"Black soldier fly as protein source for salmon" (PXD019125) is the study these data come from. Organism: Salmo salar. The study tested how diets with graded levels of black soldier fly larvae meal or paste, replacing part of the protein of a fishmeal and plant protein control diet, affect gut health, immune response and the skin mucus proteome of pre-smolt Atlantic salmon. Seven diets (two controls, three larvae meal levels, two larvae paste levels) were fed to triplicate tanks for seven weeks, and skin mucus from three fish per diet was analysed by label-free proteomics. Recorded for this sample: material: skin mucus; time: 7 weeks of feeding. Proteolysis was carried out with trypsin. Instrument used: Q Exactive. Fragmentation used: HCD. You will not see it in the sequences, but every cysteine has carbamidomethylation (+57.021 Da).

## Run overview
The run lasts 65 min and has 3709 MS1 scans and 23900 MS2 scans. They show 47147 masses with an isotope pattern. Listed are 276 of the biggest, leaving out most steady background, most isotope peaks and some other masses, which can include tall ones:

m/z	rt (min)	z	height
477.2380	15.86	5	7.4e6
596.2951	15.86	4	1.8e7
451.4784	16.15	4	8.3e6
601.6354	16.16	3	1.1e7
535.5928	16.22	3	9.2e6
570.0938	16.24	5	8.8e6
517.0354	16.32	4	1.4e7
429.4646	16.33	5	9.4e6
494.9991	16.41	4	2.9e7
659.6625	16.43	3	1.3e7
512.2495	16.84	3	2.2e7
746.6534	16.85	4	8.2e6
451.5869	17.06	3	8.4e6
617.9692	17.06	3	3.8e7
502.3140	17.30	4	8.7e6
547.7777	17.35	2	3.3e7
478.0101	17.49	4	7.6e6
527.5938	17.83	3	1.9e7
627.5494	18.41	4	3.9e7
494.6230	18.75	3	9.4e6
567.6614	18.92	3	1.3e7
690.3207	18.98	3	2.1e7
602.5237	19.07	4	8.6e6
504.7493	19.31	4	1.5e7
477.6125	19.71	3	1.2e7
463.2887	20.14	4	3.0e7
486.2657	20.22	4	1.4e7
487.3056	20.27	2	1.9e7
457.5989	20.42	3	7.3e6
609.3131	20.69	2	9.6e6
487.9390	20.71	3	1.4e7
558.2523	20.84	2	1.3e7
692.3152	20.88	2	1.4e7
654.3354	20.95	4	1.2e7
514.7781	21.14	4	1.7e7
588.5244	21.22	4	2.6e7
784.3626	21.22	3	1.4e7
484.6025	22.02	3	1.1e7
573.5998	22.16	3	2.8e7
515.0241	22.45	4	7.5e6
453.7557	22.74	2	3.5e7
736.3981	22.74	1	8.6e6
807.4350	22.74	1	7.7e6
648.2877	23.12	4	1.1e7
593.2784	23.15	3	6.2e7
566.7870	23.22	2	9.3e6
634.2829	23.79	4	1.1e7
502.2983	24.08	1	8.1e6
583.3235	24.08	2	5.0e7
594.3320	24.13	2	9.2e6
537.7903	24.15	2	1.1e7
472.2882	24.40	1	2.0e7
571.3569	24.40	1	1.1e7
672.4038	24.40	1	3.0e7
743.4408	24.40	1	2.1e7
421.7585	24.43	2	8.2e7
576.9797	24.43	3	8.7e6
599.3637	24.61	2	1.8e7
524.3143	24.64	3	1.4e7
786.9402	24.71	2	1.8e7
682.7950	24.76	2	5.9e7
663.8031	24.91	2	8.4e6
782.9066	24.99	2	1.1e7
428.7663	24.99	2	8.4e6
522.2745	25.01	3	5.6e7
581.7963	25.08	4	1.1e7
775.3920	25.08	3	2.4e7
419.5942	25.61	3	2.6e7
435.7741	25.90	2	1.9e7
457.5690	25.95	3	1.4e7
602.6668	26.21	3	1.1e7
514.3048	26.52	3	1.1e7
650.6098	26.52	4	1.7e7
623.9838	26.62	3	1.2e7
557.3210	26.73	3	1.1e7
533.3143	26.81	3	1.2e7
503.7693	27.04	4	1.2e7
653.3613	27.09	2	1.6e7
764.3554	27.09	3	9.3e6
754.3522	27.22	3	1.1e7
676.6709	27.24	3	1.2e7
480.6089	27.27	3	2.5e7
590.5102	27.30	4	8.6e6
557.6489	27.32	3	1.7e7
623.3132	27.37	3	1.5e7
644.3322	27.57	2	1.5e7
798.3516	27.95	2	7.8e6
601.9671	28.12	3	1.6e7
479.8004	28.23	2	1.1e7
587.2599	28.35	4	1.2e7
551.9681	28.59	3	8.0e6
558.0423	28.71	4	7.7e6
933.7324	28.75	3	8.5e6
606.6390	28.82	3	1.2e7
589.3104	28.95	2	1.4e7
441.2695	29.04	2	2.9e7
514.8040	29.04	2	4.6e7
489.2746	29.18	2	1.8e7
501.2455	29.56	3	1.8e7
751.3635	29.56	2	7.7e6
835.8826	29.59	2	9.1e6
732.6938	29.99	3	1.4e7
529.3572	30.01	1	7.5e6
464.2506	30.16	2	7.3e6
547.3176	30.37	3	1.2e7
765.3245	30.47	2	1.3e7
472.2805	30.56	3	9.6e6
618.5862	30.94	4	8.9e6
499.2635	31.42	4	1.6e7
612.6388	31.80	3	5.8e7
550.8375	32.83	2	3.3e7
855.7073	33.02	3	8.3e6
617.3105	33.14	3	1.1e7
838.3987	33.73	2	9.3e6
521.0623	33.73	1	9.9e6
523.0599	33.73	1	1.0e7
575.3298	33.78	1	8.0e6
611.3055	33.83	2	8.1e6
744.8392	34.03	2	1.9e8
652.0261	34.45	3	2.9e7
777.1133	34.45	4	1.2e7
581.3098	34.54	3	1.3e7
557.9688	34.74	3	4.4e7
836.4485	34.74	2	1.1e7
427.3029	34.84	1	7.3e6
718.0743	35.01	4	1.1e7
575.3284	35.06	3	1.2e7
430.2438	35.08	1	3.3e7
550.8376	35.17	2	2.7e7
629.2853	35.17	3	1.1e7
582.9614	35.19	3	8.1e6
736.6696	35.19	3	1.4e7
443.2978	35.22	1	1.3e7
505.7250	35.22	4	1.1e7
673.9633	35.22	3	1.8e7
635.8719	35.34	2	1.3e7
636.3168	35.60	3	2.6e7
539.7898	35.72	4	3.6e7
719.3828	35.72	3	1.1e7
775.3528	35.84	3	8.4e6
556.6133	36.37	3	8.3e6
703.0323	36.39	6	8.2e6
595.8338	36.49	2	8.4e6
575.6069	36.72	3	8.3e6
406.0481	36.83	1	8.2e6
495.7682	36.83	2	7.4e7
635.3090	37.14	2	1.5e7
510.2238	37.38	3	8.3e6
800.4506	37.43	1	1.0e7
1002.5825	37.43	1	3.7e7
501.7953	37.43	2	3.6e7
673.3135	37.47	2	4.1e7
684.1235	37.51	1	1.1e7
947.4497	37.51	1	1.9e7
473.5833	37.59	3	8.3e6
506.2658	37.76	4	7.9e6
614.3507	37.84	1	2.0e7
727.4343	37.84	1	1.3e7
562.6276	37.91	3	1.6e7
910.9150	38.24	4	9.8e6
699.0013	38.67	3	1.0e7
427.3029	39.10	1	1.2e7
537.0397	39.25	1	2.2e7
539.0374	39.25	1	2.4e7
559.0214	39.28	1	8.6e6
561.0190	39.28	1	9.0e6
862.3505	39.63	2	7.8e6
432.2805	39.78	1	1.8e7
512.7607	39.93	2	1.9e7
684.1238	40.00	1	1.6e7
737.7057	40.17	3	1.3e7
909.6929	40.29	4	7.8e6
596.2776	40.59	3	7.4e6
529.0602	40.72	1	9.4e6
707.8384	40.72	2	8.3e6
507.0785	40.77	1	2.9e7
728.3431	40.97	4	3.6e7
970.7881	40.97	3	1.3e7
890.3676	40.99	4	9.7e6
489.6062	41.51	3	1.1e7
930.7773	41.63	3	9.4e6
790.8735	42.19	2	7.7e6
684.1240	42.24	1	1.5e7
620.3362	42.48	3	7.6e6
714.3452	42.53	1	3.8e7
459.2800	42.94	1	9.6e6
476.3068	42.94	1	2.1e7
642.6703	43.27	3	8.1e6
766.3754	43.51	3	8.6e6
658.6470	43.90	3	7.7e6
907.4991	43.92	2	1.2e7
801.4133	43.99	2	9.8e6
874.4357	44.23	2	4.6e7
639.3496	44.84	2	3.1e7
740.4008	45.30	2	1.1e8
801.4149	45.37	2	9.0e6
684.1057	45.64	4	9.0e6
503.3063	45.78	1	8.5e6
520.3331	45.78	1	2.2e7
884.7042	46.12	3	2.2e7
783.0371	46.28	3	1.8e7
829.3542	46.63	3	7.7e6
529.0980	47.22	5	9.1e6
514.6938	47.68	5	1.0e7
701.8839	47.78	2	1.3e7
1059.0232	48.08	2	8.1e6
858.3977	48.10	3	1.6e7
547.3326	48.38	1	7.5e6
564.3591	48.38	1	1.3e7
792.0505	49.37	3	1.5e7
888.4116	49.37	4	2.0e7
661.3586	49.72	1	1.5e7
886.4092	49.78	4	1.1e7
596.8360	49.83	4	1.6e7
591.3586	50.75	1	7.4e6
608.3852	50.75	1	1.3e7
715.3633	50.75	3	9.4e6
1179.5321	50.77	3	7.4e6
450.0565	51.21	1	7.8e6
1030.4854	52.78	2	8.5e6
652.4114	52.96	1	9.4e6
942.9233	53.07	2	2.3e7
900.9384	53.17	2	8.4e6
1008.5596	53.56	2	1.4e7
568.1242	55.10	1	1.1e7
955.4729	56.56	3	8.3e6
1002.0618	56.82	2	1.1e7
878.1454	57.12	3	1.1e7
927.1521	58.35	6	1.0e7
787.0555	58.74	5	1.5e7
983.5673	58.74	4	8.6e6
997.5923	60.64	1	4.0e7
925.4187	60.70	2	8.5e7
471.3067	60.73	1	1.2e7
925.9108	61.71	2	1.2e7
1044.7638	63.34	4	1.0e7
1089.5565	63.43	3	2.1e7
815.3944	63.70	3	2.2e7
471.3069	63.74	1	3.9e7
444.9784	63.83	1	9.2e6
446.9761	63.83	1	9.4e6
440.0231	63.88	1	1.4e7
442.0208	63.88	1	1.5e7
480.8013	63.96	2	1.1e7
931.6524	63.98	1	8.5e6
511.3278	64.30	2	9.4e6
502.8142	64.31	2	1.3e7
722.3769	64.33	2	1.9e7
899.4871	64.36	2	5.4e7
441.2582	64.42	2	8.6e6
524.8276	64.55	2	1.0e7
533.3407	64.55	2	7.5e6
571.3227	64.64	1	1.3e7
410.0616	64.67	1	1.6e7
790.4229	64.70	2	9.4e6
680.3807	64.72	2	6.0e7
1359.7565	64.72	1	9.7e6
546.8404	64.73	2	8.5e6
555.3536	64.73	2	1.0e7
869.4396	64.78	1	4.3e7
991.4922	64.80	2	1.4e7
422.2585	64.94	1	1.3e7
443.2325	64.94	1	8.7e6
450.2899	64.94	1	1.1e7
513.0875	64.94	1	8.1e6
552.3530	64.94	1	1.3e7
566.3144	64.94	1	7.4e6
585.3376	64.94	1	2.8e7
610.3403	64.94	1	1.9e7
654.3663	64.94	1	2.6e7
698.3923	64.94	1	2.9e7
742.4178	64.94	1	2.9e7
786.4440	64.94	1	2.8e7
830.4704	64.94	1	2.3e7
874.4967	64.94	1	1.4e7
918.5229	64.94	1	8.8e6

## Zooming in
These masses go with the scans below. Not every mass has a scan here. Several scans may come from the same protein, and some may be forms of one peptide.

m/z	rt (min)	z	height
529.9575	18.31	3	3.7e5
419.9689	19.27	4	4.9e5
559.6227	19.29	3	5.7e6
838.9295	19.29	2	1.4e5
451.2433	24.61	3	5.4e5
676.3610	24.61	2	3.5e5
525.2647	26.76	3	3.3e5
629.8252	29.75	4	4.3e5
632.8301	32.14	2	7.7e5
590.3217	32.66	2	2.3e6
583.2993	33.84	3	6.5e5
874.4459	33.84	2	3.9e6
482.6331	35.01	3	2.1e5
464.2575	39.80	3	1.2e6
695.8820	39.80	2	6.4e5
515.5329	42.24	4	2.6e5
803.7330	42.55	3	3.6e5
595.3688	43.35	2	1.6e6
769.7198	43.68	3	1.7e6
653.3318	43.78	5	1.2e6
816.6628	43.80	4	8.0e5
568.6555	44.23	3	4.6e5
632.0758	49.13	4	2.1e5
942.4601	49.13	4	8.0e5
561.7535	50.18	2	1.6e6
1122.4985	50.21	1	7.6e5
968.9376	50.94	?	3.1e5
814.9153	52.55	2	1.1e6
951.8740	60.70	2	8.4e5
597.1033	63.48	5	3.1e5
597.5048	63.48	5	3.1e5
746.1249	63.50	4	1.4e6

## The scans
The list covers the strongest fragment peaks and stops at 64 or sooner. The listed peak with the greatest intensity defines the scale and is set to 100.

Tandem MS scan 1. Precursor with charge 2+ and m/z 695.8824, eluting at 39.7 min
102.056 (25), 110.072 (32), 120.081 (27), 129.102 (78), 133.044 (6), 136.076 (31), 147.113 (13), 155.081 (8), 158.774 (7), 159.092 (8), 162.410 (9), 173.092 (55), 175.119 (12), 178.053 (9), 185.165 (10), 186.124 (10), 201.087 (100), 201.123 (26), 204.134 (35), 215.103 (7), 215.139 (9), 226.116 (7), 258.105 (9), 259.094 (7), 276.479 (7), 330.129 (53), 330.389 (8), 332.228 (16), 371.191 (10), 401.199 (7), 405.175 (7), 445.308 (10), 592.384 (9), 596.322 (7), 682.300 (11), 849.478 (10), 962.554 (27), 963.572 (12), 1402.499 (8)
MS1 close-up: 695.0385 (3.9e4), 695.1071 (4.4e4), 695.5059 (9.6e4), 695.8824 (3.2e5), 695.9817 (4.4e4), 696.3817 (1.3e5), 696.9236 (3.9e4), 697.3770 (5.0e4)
Sequences that fit: {"AEEVLEQFLKGK": 0.99}
Assigned peaks: 102.056 -> immonium E, 120.081 -> immonium F, 129.102 -> y1-H2O+, 147.113 -> y1+, 173.092 -> a2+, 186.124 -> y2-H2O+, 201.087 -> b2+, 204.134 -> y2+, 258.105 -> internal EQ, 259.094 -> internal EE, 330.129 -> b3+, 332.228 -> y3+, 371.191 -> internal LEQ, 405.175 -> internal EQF, 445.308 -> y4+, 592.384 -> y5+, 849.478 -> y7+, 962.554 -> y8+

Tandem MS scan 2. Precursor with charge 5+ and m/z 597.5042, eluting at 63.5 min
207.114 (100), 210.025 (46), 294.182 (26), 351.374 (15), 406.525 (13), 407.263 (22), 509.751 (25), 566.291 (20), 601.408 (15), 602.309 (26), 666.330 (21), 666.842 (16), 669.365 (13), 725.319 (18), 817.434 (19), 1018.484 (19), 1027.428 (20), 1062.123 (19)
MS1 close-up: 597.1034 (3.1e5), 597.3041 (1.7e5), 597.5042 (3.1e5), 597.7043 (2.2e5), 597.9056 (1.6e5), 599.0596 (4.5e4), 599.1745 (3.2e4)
Sequences that fit: {"SFKDENEEFLKALVEAISNHSADLFK at M+2": 0.60}
Assigned peaks: 207.114 -> a2+, 294.182 -> y2+, 407.263 -> y3+, 509.751 -> y9++, 566.291 -> y10++, 666.330 -> y12++, 1018.484 -> y9+

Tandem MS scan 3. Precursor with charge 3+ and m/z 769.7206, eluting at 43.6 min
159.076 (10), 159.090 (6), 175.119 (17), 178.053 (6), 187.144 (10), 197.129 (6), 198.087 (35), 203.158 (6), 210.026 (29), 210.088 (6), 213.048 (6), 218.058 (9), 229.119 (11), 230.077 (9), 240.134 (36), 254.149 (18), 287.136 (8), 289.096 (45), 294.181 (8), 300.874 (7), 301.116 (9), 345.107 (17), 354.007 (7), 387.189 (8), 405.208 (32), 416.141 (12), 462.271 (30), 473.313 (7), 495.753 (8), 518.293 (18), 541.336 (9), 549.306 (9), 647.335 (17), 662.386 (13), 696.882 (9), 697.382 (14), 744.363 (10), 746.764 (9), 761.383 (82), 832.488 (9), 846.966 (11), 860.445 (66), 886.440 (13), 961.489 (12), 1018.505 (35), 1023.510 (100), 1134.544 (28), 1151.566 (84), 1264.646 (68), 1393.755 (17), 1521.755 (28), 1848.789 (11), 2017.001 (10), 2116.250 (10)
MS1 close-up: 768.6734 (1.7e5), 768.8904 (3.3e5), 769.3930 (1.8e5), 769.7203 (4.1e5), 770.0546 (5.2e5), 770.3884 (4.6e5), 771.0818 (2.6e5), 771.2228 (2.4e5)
Sequences that fit: {"GTIDNDAVEKLQYVNELTER": 0.99}
Assigned peaks: 159.076 -> b2+, 175.119 -> y1+, 229.119 -> internal ID, 230.077 -> internal DN, 254.149 -> b3-H2O+, 287.136 -> y2-NH3+, 301.116 -> internal NDA, 387.189 -> b4+, 405.208 -> y3+, 416.141 -> internal DNDA, 518.293 -> y4+, 647.335 -> y5+, 696.882 -> y11++, 697.382 -> y11++ isotope, 761.383 -> y6+, 860.445 -> y7+, 886.440 -> b16-H2O++, 1018.505 -> y17++, 1023.510 -> y8+, 1134.544 -> y9-NH3+, 1151.566 -> y9+, 1264.646 -> y10+

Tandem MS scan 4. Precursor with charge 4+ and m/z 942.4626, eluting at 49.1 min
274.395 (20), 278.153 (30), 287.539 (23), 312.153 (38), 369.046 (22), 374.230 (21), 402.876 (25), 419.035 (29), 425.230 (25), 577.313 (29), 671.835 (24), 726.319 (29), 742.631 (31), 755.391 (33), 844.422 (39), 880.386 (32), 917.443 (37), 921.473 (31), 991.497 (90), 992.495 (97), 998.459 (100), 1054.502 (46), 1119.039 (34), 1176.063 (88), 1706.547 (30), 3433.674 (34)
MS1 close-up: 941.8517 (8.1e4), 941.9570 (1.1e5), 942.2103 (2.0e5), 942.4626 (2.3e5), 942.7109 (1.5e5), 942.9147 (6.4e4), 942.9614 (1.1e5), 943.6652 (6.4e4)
Sequences that fit: {"GMEDVKALFPVDINQLSEN(+0.98)HLRSESEATQTFMK at M+1": 0.25, "GMEDVKALFPVDINQLSENHLRSESEATQTFMK at M+2": 0.20, "GMEDVKALFPVDINQLSENHLRSESEATQ(+0.98)TFMK at M+1": 0.05}
The extra dalton could be deamidation or an isotope peak.
Assigned peaks for the leading candidate: 278.153 -> y2+, 425.230 -> y3+, 755.391 -> y6+, 844.422 -> b8+, 991.497 -> b9+, 992.495 -> b9+ isotope, 998.459 -> y17++, 1119.039 -> y19++, 1176.063 -> y20++

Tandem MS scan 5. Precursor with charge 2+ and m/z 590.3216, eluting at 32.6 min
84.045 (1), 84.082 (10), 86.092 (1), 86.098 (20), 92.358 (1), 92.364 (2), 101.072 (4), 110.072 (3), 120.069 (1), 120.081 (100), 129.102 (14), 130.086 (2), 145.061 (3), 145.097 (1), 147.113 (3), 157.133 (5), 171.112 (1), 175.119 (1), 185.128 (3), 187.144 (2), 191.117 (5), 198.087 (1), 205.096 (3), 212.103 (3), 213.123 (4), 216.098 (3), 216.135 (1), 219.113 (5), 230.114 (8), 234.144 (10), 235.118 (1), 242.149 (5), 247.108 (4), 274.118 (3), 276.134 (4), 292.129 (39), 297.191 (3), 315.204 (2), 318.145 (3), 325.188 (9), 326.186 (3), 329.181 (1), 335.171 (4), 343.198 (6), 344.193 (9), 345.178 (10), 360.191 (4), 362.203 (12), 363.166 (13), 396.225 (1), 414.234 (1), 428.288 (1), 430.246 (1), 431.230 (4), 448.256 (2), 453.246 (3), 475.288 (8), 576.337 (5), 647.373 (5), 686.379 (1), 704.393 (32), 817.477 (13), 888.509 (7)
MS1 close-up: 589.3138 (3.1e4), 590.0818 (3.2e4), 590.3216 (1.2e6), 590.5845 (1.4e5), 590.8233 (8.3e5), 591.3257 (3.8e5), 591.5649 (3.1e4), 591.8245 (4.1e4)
Sequences that fit: {"SGFALGATIQSK": 0.99}
Assigned peaks: 84.045 -> immonium Q-NH3, 84.082 -> immonium K-NH3, 86.098 -> immonium L/I, 101.072 -> immonium Q, 120.081 -> immonium F, 129.102 -> y1-H2O+, 130.086 -> y1-NH3+, 145.061 -> b2+, 147.113 -> y1+, 157.133 -> internal AL-CO, 171.112 -> internal LG, 185.128 -> internal AL, 191.117 -> internal FA-CO, 198.087 -> internal QS-H2O, 205.096 -> internal GF, 212.103 -> internal GAT-H2O, 216.098 -> internal QS, 216.135 -> y2-H2O+, 219.113 -> internal FA, 230.114 -> internal GAT, 234.144 -> y2+, 242.149 -> internal IQ, 274.118 -> b3-H2O+, 276.134 -> internal GFA, 292.129 -> b3+, 325.188 -> internal TIQ-H2O, 329.181 -> internal IQS, 335.171 -> a4+, 343.198 -> internal TIQ, 344.193 -> y3-H2O+, 345.178 -> y3-NH3+, 362.203 -> y3+, 363.166 -> b4+, 414.234 -> internal ATIQ, 475.288 -> y4+, 576.337 -> y5+, 647.373 -> y6+, 686.379 -> y7-H2O+, 704.393 -> y7+, 817.477 -> y8+, 888.509 -> y9+

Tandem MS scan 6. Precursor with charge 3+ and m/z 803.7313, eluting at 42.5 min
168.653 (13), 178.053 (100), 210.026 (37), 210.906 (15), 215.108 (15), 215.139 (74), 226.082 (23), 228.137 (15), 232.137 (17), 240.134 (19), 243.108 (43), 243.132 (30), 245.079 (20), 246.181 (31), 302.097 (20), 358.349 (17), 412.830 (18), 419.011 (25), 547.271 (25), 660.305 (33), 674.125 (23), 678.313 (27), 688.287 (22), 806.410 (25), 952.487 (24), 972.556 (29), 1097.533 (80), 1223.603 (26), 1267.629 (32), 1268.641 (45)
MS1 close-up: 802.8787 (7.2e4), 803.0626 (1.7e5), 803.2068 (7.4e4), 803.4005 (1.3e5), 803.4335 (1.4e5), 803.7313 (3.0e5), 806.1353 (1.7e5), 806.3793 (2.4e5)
Sequences that fit: {"IENQAAVDEGLAVYQKGMEDVK at M+2": 0.80, "IEN(+0.98)QAAVDEGLAVYQKGMEDVK at M+1": 0.05}
The extra dalton could be deamidation or an isotope peak.
Assigned peaks for the leading candidate: 215.139 -> a2+, 243.132 -> b2+, 246.181 -> y2+, 302.097 -> internal DEG, 660.305 -> y6-H2O+, 678.313 -> y6+, 806.410 -> y7+, 1097.533 -> y9+, 1267.629 -> y11+, 1268.641 -> y11+ isotope

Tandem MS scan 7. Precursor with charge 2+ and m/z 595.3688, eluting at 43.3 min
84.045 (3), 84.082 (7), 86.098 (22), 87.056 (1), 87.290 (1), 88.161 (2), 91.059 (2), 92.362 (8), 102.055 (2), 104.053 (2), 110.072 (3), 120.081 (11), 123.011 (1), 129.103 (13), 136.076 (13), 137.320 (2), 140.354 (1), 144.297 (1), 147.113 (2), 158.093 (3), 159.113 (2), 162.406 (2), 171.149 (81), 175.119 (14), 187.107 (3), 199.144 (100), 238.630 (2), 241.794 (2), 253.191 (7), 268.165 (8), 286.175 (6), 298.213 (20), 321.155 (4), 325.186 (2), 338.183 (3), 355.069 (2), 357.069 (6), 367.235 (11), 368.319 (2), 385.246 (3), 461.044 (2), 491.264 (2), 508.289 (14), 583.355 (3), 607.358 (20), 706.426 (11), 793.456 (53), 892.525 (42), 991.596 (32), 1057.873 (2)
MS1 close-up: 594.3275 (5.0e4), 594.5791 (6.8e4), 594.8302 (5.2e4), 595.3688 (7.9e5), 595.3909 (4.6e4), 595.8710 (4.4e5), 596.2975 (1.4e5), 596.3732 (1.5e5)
Sequences that fit: {"VVVVSVVGLYR": 0.99}
Assigned peaks: 86.098 -> immonium L/I, 136.076 -> immonium Y, 158.093 -> y1-NH3+, 159.113 -> internal VS-CO, 171.149 -> a2+, 175.119 -> y1+, 187.107 -> internal VS, 199.144 -> b2+, 268.165 -> internal VVS-H2O, 286.175 -> internal VVS, 298.213 -> b3+, 321.155 -> y2-NH3+, 338.183 -> y2+, 385.246 -> internal VVVS, 491.264 -> y4-NH3+, 508.289 -> y4+, 607.358 -> y5+, 706.426 -> y6+, 793.456 -> y7+, 892.525 -> y8+, 991.596 -> y9+

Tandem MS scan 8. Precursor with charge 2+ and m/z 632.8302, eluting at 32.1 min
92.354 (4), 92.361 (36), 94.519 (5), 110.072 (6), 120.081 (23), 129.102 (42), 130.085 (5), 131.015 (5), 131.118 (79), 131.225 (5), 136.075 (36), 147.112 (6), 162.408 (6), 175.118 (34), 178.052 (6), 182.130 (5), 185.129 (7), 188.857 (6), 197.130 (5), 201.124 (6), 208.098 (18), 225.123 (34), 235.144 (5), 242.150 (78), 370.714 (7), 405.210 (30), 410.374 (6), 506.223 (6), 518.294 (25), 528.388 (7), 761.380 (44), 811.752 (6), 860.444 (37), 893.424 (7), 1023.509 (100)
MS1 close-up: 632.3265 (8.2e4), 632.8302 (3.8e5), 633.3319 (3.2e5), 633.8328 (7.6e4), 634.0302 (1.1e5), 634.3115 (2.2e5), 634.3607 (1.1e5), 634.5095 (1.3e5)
Against scan 3, this peptide measures about 1042.49 Da lighter. Shared peaks include scan 3's y1+, y4+, y6+ and y8+.
Sequences that fit: {"LQYVNELTER": 0.99}
Assigned peaks: 136.075 -> immonium Y, 175.118 -> y1+, 225.123 -> b2-NH3+, 242.150 -> b2+, 405.210 -> b3+, 506.223 -> internal YVNE, 518.294 -> y4+, 761.380 -> y6+, 860.444 -> b7+, 1023.509 -> y8+

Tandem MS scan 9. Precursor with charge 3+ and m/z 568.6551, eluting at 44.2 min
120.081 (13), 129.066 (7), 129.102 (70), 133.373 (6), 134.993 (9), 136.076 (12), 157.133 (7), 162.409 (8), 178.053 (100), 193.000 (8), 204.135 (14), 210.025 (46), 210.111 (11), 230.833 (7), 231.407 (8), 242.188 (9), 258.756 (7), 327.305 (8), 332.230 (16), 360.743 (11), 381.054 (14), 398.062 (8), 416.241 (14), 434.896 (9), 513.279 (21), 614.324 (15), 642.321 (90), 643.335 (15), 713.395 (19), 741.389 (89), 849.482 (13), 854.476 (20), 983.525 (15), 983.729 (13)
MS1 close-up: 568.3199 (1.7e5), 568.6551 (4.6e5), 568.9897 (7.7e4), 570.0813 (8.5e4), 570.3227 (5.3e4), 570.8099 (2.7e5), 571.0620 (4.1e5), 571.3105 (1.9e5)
Sequences that fit: {"GVRAEEVLEQFLKGK at M+1": 0.99}
Assigned peaks: 120.081 -> immonium F, 129.102 -> a2+, 204.135 -> y2+, 242.188 -> internal LK, 332.230 -> y3+, 416.241 -> y7-H2O++, 513.279 -> b5+, 614.324 -> a6+, 642.321 -> b6+, 713.395 -> a7+, 741.389 -> b7+, 849.482 -> y7+, 854.476 -> b8+, 983.525 -> b9+

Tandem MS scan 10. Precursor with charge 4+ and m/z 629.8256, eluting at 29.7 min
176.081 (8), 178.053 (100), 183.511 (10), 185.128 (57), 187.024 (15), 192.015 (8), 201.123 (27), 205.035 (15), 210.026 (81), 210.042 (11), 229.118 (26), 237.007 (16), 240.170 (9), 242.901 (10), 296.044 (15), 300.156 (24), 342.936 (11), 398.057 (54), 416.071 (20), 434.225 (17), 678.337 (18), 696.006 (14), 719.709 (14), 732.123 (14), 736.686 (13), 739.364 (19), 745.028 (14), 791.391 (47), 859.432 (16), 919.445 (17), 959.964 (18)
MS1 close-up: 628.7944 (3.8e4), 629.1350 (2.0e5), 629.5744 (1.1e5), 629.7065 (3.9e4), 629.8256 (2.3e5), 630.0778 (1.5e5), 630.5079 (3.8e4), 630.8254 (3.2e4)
Sequences that fit: {"ALVEAISNHSADLFKQNKDASEK at M+1": 0.90}
Assigned peaks: 185.128 -> b2+, 300.156 -> internal VEA, 434.225 -> y4+, 791.391 -> y7+, 859.432 -> y15++, 919.445 -> y8+, 959.964 -> y17++

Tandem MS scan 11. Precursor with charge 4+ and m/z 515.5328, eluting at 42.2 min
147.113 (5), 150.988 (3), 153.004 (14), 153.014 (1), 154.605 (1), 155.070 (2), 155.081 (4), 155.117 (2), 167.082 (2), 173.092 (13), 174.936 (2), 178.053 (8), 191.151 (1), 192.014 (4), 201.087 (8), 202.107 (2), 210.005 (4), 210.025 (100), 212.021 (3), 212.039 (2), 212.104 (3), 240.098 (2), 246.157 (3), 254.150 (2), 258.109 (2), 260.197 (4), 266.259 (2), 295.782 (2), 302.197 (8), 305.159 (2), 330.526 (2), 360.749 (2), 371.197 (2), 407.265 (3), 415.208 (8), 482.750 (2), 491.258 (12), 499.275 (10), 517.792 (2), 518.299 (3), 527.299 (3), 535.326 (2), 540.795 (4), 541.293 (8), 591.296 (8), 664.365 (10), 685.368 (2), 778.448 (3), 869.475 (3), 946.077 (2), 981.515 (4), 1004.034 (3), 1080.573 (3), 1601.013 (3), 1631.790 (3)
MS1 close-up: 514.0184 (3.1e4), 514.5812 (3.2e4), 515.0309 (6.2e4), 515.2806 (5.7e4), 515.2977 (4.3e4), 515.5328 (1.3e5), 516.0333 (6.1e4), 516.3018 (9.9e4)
Sequences that fit: {"AEPNKGVRAEEVLEQFLK at M+2": 0.90}
Assigned peaks: 147.113 -> y1+, 173.092 -> a2+, 201.087 -> b2+, 260.197 -> y2+, 407.265 -> y3+, 518.299 -> y4-NH3+, 535.326 -> y4+, 591.296 -> b11++, 664.365 -> y5+

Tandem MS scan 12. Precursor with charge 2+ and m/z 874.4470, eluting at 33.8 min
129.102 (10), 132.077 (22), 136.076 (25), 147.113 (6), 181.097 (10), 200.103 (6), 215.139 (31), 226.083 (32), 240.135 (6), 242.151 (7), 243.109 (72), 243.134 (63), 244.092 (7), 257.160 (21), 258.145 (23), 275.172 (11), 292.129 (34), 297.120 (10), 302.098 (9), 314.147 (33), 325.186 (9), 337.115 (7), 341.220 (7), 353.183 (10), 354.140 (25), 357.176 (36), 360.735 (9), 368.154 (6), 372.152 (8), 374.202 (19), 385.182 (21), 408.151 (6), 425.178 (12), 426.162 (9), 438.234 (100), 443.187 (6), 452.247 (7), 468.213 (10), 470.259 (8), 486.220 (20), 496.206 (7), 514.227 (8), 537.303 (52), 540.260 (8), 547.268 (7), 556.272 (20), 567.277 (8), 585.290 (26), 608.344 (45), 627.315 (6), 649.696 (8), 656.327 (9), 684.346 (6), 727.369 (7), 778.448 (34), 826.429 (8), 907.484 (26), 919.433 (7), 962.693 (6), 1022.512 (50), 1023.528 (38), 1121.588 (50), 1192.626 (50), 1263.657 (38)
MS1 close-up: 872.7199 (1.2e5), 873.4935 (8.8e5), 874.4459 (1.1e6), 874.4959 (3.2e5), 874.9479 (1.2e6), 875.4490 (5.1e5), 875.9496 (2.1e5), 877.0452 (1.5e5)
Sequences that fit: {"IENQAAVDEGLAVYQK": 0.99}
Assigned peaks: 129.102 -> y1-H2O+, 136.076 -> immonium Y, 147.113 -> y1+, 200.103 -> internal QA, 215.139 -> a2+, 226.083 -> internal EN-H2O, 242.151 -> internal AAV, 243.109 -> internal NQ, 243.134 -> b2+, 244.092 -> internal EN, 257.160 -> y2-H2O+, 258.145 -> y2-NH3+, 275.172 -> y2+, 292.129 -> internal YQ, 302.098 -> internal DEG, 314.147 -> internal NQA, 341.220 -> internal GLAV, 354.140 -> internal ENQ-H2O, 357.176 -> b3+, 372.152 -> internal ENQ, 385.182 -> internal NQAA, 438.234 -> y3+, 443.187 -> internal ENQA, 468.213 -> b4-NH3+, 537.303 -> y4+, 556.272 -> b5+, 608.344 -> y5+, 627.315 -> b6+, 778.448 -> y7+, 907.484 -> y8+, 1022.512 -> y9+, 1121.588 -> y10+, 1192.626 -> y11+, 1263.657 -> y12+

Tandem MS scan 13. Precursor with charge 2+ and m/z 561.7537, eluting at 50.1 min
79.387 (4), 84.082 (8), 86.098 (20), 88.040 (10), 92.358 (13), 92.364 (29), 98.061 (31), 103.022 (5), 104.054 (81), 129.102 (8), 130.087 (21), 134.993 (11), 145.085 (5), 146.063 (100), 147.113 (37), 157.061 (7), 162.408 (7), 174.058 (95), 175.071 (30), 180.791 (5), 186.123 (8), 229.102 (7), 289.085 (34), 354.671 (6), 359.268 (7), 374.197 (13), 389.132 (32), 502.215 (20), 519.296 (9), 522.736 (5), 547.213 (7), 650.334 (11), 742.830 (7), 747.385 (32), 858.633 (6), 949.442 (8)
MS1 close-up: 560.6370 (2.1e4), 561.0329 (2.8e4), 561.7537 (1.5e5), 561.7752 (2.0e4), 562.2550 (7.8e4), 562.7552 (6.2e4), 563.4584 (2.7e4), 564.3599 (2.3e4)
Sequences that fit: {"(+42.01)-MDSPMCLVK": 0.99}
Assigned peaks: 84.082 -> immonium K-NH3, 86.098 -> immonium L/I, 88.040 -> immonium D, 104.054 -> immonium M, 129.102 -> y1-H2O+, 130.087 -> y1-NH3+, 146.063 -> a1+, 147.113 -> y1+, 174.058 -> b1+, 229.102 -> internal PM, 289.085 -> b2+, 359.268 -> y3+, 374.197 -> y6++, 389.132 -> internal PMC, 502.215 -> internal PMCL, 519.296 -> y4+, 650.334 -> y5+, 747.385 -> y6+, 949.442 -> y8+

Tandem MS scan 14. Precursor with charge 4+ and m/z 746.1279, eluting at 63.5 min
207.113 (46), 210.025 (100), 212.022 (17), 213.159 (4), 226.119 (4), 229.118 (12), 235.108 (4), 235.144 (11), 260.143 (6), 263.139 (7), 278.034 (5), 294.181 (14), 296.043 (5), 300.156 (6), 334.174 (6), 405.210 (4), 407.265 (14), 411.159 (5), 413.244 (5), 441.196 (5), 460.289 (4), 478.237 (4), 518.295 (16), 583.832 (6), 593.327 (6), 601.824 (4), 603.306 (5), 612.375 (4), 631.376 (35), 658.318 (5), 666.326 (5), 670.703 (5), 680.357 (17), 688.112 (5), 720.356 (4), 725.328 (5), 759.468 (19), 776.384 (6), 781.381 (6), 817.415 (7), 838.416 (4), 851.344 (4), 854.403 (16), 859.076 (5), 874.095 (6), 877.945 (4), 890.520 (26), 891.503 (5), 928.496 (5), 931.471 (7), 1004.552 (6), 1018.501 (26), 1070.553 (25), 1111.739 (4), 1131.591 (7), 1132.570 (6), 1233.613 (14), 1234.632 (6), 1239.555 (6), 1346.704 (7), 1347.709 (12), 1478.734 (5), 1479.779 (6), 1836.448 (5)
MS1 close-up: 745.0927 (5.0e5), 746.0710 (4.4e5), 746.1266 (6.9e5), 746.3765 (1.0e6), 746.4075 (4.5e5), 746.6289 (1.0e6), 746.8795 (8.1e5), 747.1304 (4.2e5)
Sequences that fit: {"SFKDENEEFLKALVEAISNHSADLFK": 0.99}
Assigned peaks: 207.113 -> a2+, 235.108 -> b2+, 294.181 -> y2+, 300.156 -> internal VEA, 407.265 -> y3+, 411.159 -> internal HSAD, 460.289 -> internal FLKA, 478.237 -> b4+, 593.327 -> y5+, 666.326 -> y12++, 680.357 -> y6+, 776.384 -> b13++, 817.415 -> y7+, 859.076 -> b23+++, 931.471 -> y8+, 1018.501 -> y9+, 1131.591 -> y10+, 1239.555 -> b10+
Looks chimeric with: LDLAGRDLTDYLMKILTER [z=3] - 229.118 -> b2+, 405.210 -> y3+, 518.295 -> y4+, 631.376 -> y5+, 759.468 -> y6+, 1070.553 -> b10+, 1233.613 -> b11+

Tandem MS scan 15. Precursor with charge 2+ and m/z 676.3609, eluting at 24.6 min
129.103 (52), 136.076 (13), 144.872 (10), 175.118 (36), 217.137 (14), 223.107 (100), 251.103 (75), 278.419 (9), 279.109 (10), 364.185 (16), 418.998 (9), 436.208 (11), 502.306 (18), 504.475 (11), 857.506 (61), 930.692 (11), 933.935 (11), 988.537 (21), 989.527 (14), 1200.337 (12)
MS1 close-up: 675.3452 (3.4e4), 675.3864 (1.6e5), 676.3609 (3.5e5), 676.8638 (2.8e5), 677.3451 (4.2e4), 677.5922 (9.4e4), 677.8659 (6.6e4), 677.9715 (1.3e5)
Sequences that fit: {"SYLMNQLAQKR": 0.99}
Assigned peaks: 136.076 -> immonium Y, 175.118 -> y1+, 223.107 -> a2+, 251.103 -> b2+, 364.185 -> b3+, 502.306 -> y4+, 857.506 -> y7+, 988.537 -> y8+

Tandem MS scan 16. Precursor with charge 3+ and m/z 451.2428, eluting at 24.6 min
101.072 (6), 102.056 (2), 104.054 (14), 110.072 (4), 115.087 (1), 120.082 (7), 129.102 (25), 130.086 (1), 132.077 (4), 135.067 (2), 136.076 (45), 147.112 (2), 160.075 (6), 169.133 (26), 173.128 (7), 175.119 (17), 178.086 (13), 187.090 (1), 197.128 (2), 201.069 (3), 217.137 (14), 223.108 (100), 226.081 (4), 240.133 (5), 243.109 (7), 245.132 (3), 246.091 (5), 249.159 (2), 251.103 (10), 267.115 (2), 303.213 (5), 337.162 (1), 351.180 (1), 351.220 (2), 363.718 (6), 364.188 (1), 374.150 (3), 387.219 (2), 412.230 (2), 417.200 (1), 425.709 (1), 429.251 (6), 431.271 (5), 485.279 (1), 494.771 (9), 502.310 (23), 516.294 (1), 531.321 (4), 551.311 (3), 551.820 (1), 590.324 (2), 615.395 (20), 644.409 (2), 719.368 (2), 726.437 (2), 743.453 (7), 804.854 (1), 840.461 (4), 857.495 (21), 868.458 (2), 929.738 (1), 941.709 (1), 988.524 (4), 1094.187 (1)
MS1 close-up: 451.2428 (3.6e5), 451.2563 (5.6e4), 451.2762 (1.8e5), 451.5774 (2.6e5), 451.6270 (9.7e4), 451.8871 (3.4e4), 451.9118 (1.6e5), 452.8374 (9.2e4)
Same neutral mass as scan 15, at another charge and at about the same time. Recurring here: scan 15's b2+, b3+, y1+, y4+, y7+ and y8+.
Sequences that fit: {"SYLMNQLAQKR": 0.99}
Assigned peaks: 101.072 -> immonium Q, 104.054 -> immonium M, 136.076 -> immonium Y, 175.119 -> y1+, 217.137 -> internal LM-CO, 223.108 -> a2+, 243.109 -> internal NQ, 245.132 -> internal LM, 246.091 -> internal MN, 251.103 -> b2+, 303.213 -> y2+, 363.718 -> y6-NH3++, 364.188 -> b3+, 374.150 -> internal MNQ, 429.251 -> y7++, 431.271 -> y3+, 485.279 -> y4-NH3+, 494.771 -> y8++, 502.310 -> y4+, 551.311 -> y9++, 615.395 -> y5+, 726.437 -> y6-NH3+, 743.453 -> y6+, 840.461 -> y7-NH3+, 857.495 -> y7+, 988.524 -> y8+

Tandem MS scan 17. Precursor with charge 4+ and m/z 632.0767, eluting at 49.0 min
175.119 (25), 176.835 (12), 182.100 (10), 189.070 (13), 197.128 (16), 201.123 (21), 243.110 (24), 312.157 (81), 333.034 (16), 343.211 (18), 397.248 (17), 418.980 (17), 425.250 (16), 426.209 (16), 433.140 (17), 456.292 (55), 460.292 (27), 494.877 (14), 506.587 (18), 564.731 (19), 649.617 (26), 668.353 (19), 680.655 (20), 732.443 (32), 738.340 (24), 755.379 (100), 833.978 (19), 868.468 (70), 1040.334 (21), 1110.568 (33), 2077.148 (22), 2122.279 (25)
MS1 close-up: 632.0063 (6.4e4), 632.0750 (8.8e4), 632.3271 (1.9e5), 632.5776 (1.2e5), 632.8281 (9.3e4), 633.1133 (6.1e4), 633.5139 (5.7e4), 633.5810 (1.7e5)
Sequences that fit: {"GMEDVKALFPVDINQLSENHLR": 0.90}
Assigned peaks: 175.119 -> y1+, 189.070 -> b2+, 312.157 -> internal PVD, 433.140 -> b4+, 460.292 -> internal KALF, 668.353 -> y5+, 755.379 -> y6+, 868.468 -> y7+, 1110.568 -> y9+

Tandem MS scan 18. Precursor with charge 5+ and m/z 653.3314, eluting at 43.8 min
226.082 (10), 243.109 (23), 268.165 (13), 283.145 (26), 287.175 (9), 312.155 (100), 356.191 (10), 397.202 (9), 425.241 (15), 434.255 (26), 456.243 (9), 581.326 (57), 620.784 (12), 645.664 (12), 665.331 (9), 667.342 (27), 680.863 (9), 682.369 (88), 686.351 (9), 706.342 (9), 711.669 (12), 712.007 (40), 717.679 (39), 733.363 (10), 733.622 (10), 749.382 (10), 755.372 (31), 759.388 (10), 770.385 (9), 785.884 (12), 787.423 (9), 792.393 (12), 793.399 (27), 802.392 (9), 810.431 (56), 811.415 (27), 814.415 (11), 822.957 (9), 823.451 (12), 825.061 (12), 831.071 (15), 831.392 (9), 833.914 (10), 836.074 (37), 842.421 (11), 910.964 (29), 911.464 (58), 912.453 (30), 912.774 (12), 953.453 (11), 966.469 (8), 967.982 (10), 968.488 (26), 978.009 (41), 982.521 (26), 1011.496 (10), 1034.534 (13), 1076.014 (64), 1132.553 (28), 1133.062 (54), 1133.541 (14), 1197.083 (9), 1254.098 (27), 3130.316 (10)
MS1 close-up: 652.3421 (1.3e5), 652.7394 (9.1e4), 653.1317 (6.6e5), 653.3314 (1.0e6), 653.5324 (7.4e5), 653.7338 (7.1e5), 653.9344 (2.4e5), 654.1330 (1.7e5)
Sequences that fit: {"ALFPVDINQ(+0.98)LSENHLRSESEATQTFMKR": 0.35, "ALFPVDINQLSENHLRSESEATQTFMKR at M+1": 0.35, "ALFPVDIN(+0.98)QLSENHLRSESEATQTFMKR": 0.25}
Assigned peaks for the leading candidate: 312.155 -> internal PVD, 397.202 -> y6-NH3++, 425.241 -> internal PVDI, 434.255 -> y3+, 456.243 -> y7++, 581.326 -> y4+, 645.664 -> y16+++, 665.331 -> y5-NH3+, 682.369 -> y5+, 717.679 -> y18+++, 755.372 -> y19+++, 785.884 -> y13++, 793.399 -> y6-NH3+, 810.431 -> y6+, 833.914 -> y14-NH3++, 842.421 -> y14++, 910.964 -> y15++, 911.464 -> y7+, 912.453 -> y23+++, 967.982 -> y16++, 968.488 -> b17++, 982.521 -> y8+, 1076.014 -> y18++, 1132.553 -> y19++, 1133.062 -> y19++ isotope, 1197.083 -> y20++, 1254.098 -> y21++

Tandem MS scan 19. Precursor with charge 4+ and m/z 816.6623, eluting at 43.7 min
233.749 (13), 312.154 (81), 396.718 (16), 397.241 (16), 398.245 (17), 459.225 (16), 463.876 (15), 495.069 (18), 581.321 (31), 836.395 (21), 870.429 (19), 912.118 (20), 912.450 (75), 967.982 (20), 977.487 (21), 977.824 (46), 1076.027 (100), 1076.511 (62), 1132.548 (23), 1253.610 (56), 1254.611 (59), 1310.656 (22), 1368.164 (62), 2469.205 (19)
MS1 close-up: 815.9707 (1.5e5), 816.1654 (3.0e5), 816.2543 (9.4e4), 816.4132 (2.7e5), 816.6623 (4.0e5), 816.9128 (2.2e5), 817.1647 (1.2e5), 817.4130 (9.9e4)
Sequences that fit: {"ALFPVDINQLSENHLRSESEATQTFMKR at M+2": 0.65, "ALFPVDIN(+0.98)QLSENHLRSESEATQTFMKR at M+1": 0.20}
The extra dalton could be deamidation or an isotope peak.
Assigned peaks for the leading candidate: 312.154 -> internal PVD, 396.718 -> y6-H2O++, 459.225 -> internal FPVD, 581.321 -> y4+, 912.118 -> y23+++, 912.450 -> y23+++ isotope, 967.982 -> y16++, 977.487 -> y25+++, 977.824 -> y25+++ isotope, 1076.027 -> b19++, 1132.548 -> y19++, 1253.610 -> y21++, 1310.656 -> b12-NH3+

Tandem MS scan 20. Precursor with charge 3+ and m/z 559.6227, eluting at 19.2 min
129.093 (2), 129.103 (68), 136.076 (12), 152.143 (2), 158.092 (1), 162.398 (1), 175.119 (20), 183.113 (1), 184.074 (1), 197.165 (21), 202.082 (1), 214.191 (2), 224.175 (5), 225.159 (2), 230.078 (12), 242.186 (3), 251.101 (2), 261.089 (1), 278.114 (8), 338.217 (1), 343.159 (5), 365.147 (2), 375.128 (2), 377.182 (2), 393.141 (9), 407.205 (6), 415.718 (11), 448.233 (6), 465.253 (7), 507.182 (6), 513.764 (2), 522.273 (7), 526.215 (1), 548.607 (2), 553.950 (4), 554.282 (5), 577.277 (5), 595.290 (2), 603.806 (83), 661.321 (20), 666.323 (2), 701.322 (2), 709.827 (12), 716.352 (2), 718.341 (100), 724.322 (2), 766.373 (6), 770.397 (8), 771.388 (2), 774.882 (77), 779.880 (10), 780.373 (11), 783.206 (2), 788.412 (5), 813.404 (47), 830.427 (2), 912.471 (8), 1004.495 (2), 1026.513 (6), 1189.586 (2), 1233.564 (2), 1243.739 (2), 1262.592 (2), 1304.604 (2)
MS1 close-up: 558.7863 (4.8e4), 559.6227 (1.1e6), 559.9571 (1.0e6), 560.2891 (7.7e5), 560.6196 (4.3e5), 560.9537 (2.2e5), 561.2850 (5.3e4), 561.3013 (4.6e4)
Sequences that fit: {"KINDYNVPRECIR": 0.99}
Assigned peaks: 136.076 -> immonium Y, 158.092 -> y1-NH3+, 175.119 -> y1+, 202.082 -> internal ND-CO, 214.191 -> a2+, 224.175 -> b2-H2O+, 225.159 -> b2-NH3+, 230.078 -> internal ND, 242.186 -> b2+, 278.114 -> internal YN, 338.217 -> b3-H2O+, 343.159 -> internal IND, 377.182 -> internal YNV, 393.141 -> internal NDY, 407.205 -> y6-NH3++, 415.718 -> y6++, 448.233 -> y3+, 465.253 -> y7++, 507.182 -> internal NDYN, 513.764 -> y8-NH3++, 522.273 -> y8++, 553.950 -> parent-NH3+++, 554.282 -> parent-NH3+++ isotope, 577.277 -> y4+, 595.290 -> y9-NH3++, 603.806 -> y9++, 661.321 -> y10++, 709.827 -> y11-NH3++, 716.352 -> y5-NH3+, 718.341 -> y11++, 766.373 -> y12-NH3++, 774.882 -> y12++, 813.404 -> y6-NH3+, 830.427 -> y6+, 912.471 -> y7-NH3+, 1026.513 -> y8-NH3+, 1189.586 -> y9-NH3+, 1304.604 -> y10-NH3+

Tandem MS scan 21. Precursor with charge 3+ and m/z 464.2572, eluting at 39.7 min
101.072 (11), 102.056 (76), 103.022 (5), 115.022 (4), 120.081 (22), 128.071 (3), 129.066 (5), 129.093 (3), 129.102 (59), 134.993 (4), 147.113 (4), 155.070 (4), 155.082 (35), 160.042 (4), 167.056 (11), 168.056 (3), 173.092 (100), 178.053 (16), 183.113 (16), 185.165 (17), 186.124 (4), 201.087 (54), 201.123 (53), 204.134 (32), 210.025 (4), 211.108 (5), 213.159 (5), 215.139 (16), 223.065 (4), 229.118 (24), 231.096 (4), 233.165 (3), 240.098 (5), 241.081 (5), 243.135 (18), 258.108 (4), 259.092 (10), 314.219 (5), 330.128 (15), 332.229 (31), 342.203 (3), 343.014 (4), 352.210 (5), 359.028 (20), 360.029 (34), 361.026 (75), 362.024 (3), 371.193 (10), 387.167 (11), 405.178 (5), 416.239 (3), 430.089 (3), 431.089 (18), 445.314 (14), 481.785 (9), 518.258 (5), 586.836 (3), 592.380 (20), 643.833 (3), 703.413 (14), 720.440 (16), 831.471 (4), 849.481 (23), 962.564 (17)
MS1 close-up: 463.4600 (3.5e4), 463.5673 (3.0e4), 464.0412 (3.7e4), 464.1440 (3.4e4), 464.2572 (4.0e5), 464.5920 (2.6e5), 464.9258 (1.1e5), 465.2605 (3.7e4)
Same neutral mass as scan 1, in a different charge state and at about the same time. Shared peaks include that scan's b3+, y1+, y2+, y3+, y4+, y5+, y7+ and y8+.
Sequences that fit: {"AEEVLEQFLKGK": 0.99}
Assigned peaks: 101.072 -> immonium Q, 102.056 -> immonium E, 120.081 -> immonium F, 129.102 -> y1-H2O+, 147.113 -> y1+, 173.092 -> a2+, 186.124 -> y2-H2O+, 201.087 -> b2+, 204.134 -> y2+, 314.219 -> y3-H2O+, 330.128 -> b3+, 332.229 -> y3+, 342.203 -> internal EVL, 352.210 -> y6-NH3++, 371.193 -> internal LEQ, 387.167 -> internal EQF-H2O, 405.178 -> internal EQF, 416.239 -> y7-H2O++, 445.314 -> y4+, 481.785 -> y8++, 518.258 -> internal LEQF, 586.836 -> y10-H2O++, 592.380 -> y5+, 703.413 -> y6-NH3+, 720.440 -> y6+, 831.471 -> y7-H2O+, 849.481 -> y7+, 962.564 -> y8+

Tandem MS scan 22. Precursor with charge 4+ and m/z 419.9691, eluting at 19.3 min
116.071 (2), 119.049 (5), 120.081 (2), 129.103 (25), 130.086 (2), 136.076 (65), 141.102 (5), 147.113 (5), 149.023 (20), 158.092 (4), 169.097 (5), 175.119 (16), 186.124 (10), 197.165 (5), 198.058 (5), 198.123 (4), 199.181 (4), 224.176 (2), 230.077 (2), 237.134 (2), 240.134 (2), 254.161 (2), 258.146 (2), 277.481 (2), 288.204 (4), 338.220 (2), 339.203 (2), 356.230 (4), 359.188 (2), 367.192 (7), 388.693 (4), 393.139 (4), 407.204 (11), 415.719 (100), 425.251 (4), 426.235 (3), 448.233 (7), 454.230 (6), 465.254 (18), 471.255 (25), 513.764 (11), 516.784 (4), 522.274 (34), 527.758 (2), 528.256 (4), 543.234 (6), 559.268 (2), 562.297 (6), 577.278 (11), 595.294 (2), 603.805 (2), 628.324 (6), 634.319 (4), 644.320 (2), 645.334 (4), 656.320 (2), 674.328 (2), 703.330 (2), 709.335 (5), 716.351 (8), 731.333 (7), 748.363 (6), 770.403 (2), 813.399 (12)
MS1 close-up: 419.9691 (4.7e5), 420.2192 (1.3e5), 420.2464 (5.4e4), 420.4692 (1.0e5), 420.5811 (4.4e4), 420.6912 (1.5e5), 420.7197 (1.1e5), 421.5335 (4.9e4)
Same neutral mass as scan 20, in a different charge state and at about the same time. Shared peaks include that scan's y1+, y3+, y4+, y6++, y7++, y8++ and y9++.
Sequences that fit: {"KINDYNVPRECIR": 0.99}
Assigned peaks: 136.076 -> immonium Y, 158.092 -> y1-NH3+, 175.119 -> y1+, 224.176 -> b2-H2O+, 230.077 -> internal ND, 254.161 -> internal PR, 277.481 -> y6+++, 288.204 -> y2+, 338.220 -> b3-H2O+, 339.203 -> b3-NH3+, 356.230 -> b3+, 367.192 -> y5++, 393.139 -> internal NDY, 407.204 -> y6-NH3++, 415.719 -> y6++, 448.233 -> y3+, 454.230 -> b4-NH3+, 465.254 -> y7++, 471.255 -> b4+, 513.764 -> y8-NH3++, 522.274 -> y8++, 543.234 -> internal PREC, 559.268 -> y4-H2O+, 577.278 -> y4+, 595.294 -> y9-NH3++, 603.805 -> y9++, 634.319 -> b5+, 656.320 -> internal PRECI, 709.335 -> y11-H2O++, 716.351 -> y5-NH3+, 731.333 -> b6-NH3+, 748.363 -> b6+, 813.399 -> y6-NH3+

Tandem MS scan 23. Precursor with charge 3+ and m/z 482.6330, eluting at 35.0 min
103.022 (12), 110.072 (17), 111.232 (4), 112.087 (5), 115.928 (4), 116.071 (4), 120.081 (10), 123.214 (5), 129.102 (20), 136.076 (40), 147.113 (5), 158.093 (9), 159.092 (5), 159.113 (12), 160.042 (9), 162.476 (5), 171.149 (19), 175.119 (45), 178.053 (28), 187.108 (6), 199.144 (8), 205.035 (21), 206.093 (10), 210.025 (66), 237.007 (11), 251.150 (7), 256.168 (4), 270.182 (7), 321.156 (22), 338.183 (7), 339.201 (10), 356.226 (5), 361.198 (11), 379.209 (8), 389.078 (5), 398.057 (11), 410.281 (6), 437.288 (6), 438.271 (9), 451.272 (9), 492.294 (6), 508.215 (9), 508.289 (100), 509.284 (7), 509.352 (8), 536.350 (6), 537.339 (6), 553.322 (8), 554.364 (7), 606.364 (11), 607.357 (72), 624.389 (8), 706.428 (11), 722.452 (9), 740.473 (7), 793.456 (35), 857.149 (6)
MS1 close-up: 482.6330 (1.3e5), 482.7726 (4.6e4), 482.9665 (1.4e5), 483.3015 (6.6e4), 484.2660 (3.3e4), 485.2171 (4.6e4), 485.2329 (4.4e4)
Compared with scan 7, this peptide measures about 256.15 Da heavier. Shared peaks include scan 7's y1+, y2+, y4+, y5+, y6+ and y7+. Shifted by that mass: that scan's b3+ to 554.364 (b5+ here).
Sequences that fit: {"QKVVVVSVVGLYR": 0.99}
Assigned peaks: 112.087 -> immonium R-NH3, 120.081 -> b2-H2O++, 136.076 -> immonium Y, 158.093 -> y1-NH3+, 159.113 -> internal VS-CO, 171.149 -> internal VV-CO, 175.119 -> y1+, 187.108 -> internal VS, 199.144 -> internal VV, 256.168 -> internal VVG, 270.182 -> internal VGL, 321.156 -> y2-NH3+, 338.183 -> y2+, 339.201 -> b3-NH3+, 356.226 -> b3+, 437.288 -> b4-H2O+, 438.271 -> b4-NH3+, 451.272 -> y3+, 508.289 -> y4+, 536.350 -> b5-H2O+, 537.339 -> b5-NH3+, 554.364 -> b5+, 607.357 -> y5+, 706.428 -> y6+, 722.452 -> b7-H2O+, 740.473 -> b7+, 793.456 -> y7+

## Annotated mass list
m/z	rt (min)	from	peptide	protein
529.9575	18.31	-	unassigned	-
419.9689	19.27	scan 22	KINDYNVPRECIR	Guanylate-binding protein 1 (A0A1S3P0S8)
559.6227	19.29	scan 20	KINDYNVPRECIR	Guanylate-binding protein 1 (A0A1S3P0S8)
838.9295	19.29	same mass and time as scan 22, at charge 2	KINDYNVPRECIR	Guanylate-binding protein 1 (A0A1S3P0S8)
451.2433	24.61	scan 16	SYLMNQLAQKR	Guanylate-binding protein 1 (A0A1S3P0S8)
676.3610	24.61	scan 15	SYLMNQLAQKR	Guanylate-binding protein 1 (A0A1S3P0S8)
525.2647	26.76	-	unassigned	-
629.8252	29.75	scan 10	ALVEAISNHSADLFKQNKDASEK at M+1	Guanylate-binding protein 1 (A0A1S3P0S8)
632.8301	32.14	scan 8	LQYVNELTER	Guanylate-binding protein 1 (A0A1S3P0S8)
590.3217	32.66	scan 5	SGFALGATIQSK	Guanylate-binding protein 1 (A0A1S3P0S8)
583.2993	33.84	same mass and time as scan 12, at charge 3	IENQAAVDEGLAVYQK	Guanylate-binding protein 1 (A0A1S3P0S8)
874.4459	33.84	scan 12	IENQAAVDEGLAVYQK	Guanylate-binding protein 1 (A0A1S3P0S8)
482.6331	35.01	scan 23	QKVVVVSVVGLYR	Guanylate-binding protein 1 (A0A1S3P0S8)
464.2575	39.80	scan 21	AEEVLEQFLKGK	Guanylate-binding protein 1 (A0A1S3P0S8)
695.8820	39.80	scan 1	AEEVLEQFLKGK	Guanylate-binding protein 1 (A0A1S3P0S8)
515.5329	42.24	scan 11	AEPNKGVRAEEVLEQFLK at M+2	Guanylate-binding protein 1 (A0A1S3P0S8)
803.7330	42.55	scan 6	IENQAAVDEGLAVYQKGMEDVK at M+2 (uncertain)	Guanylate-binding protein 1 (A0A1S3P0S8)
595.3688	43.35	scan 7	VVVVSVVGLYR	Guanylate-binding protein 1 (A0A1S3P0S8)
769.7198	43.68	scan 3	GTIDNDAVEKLQYVNELTER	Guanylate-binding protein 1 (A0A1S3P0S8)
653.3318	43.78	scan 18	ALFPVDINQ(+0.98)LSENHLRSESEATQTFMKR (modification uncertain)	Guanylate-binding protein 1 (A0A1S3P0S8)
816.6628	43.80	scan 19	ALFPVDINQLSENHLRSESEATQTFMKR at M+2 (uncertain)	Guanylate-binding protein 1 (A0A1S3P0S8), if the peptide is right
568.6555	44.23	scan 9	GVRAEEVLEQFLKGK at M+1	Guanylate-binding protein 1 (A0A1S3P0S8)
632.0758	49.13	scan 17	GMEDVKALFPVDINQLSENHLR	Guanylate-binding protein 1 (A0A1S3P0S8)
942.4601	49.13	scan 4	GMEDVKALFPVDINQLSEN(+0.98)HLRSESEATQTFMK at M+1 (only a guess)	Guanylate-binding protein 1 (A0A1S3P0S8), if the peptide is right
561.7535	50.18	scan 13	(+42.01)-MDSPMCLVK	Guanylate-binding protein 1 (A0A1S3P0S8)
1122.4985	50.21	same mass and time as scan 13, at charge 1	(+42.01)-MDSPMCLVK	Guanylate-binding protein 1 (A0A1S3P0S8)
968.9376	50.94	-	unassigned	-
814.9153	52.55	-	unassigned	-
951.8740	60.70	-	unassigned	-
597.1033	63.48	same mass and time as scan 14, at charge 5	SFKDENEEFLKALVEAISNHSADLFK	Guanylate-binding protein 1 (A0A1S3P0S8)
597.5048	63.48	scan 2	SFKDENEEFLKALVEAISNHSADLFK at M+2 (uncertain)	Guanylate-binding protein 1 (A0A1S3P0S8), if the peptide is right
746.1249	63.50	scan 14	SFKDENEEFLKALVEAISNHSADLFK	Guanylate-binding protein 1 (A0A1S3P0S8)

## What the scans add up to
- Scans 1, 3, 5, 6, 7, 8, 9, 10, 11, 12, 13, 14, 15, 16, 17, 18, 20, 21, 22 and 23: 17 peptides of Guanylate-binding protein 1 (LOC106582502, A0A1S3P0S8). These scans cover residues 1-9, 30-42, 46-68, 126-145, 207-219, 314-397 and 441-460 of its 629 residues. Scans 2, 4 and 19 may belong here too.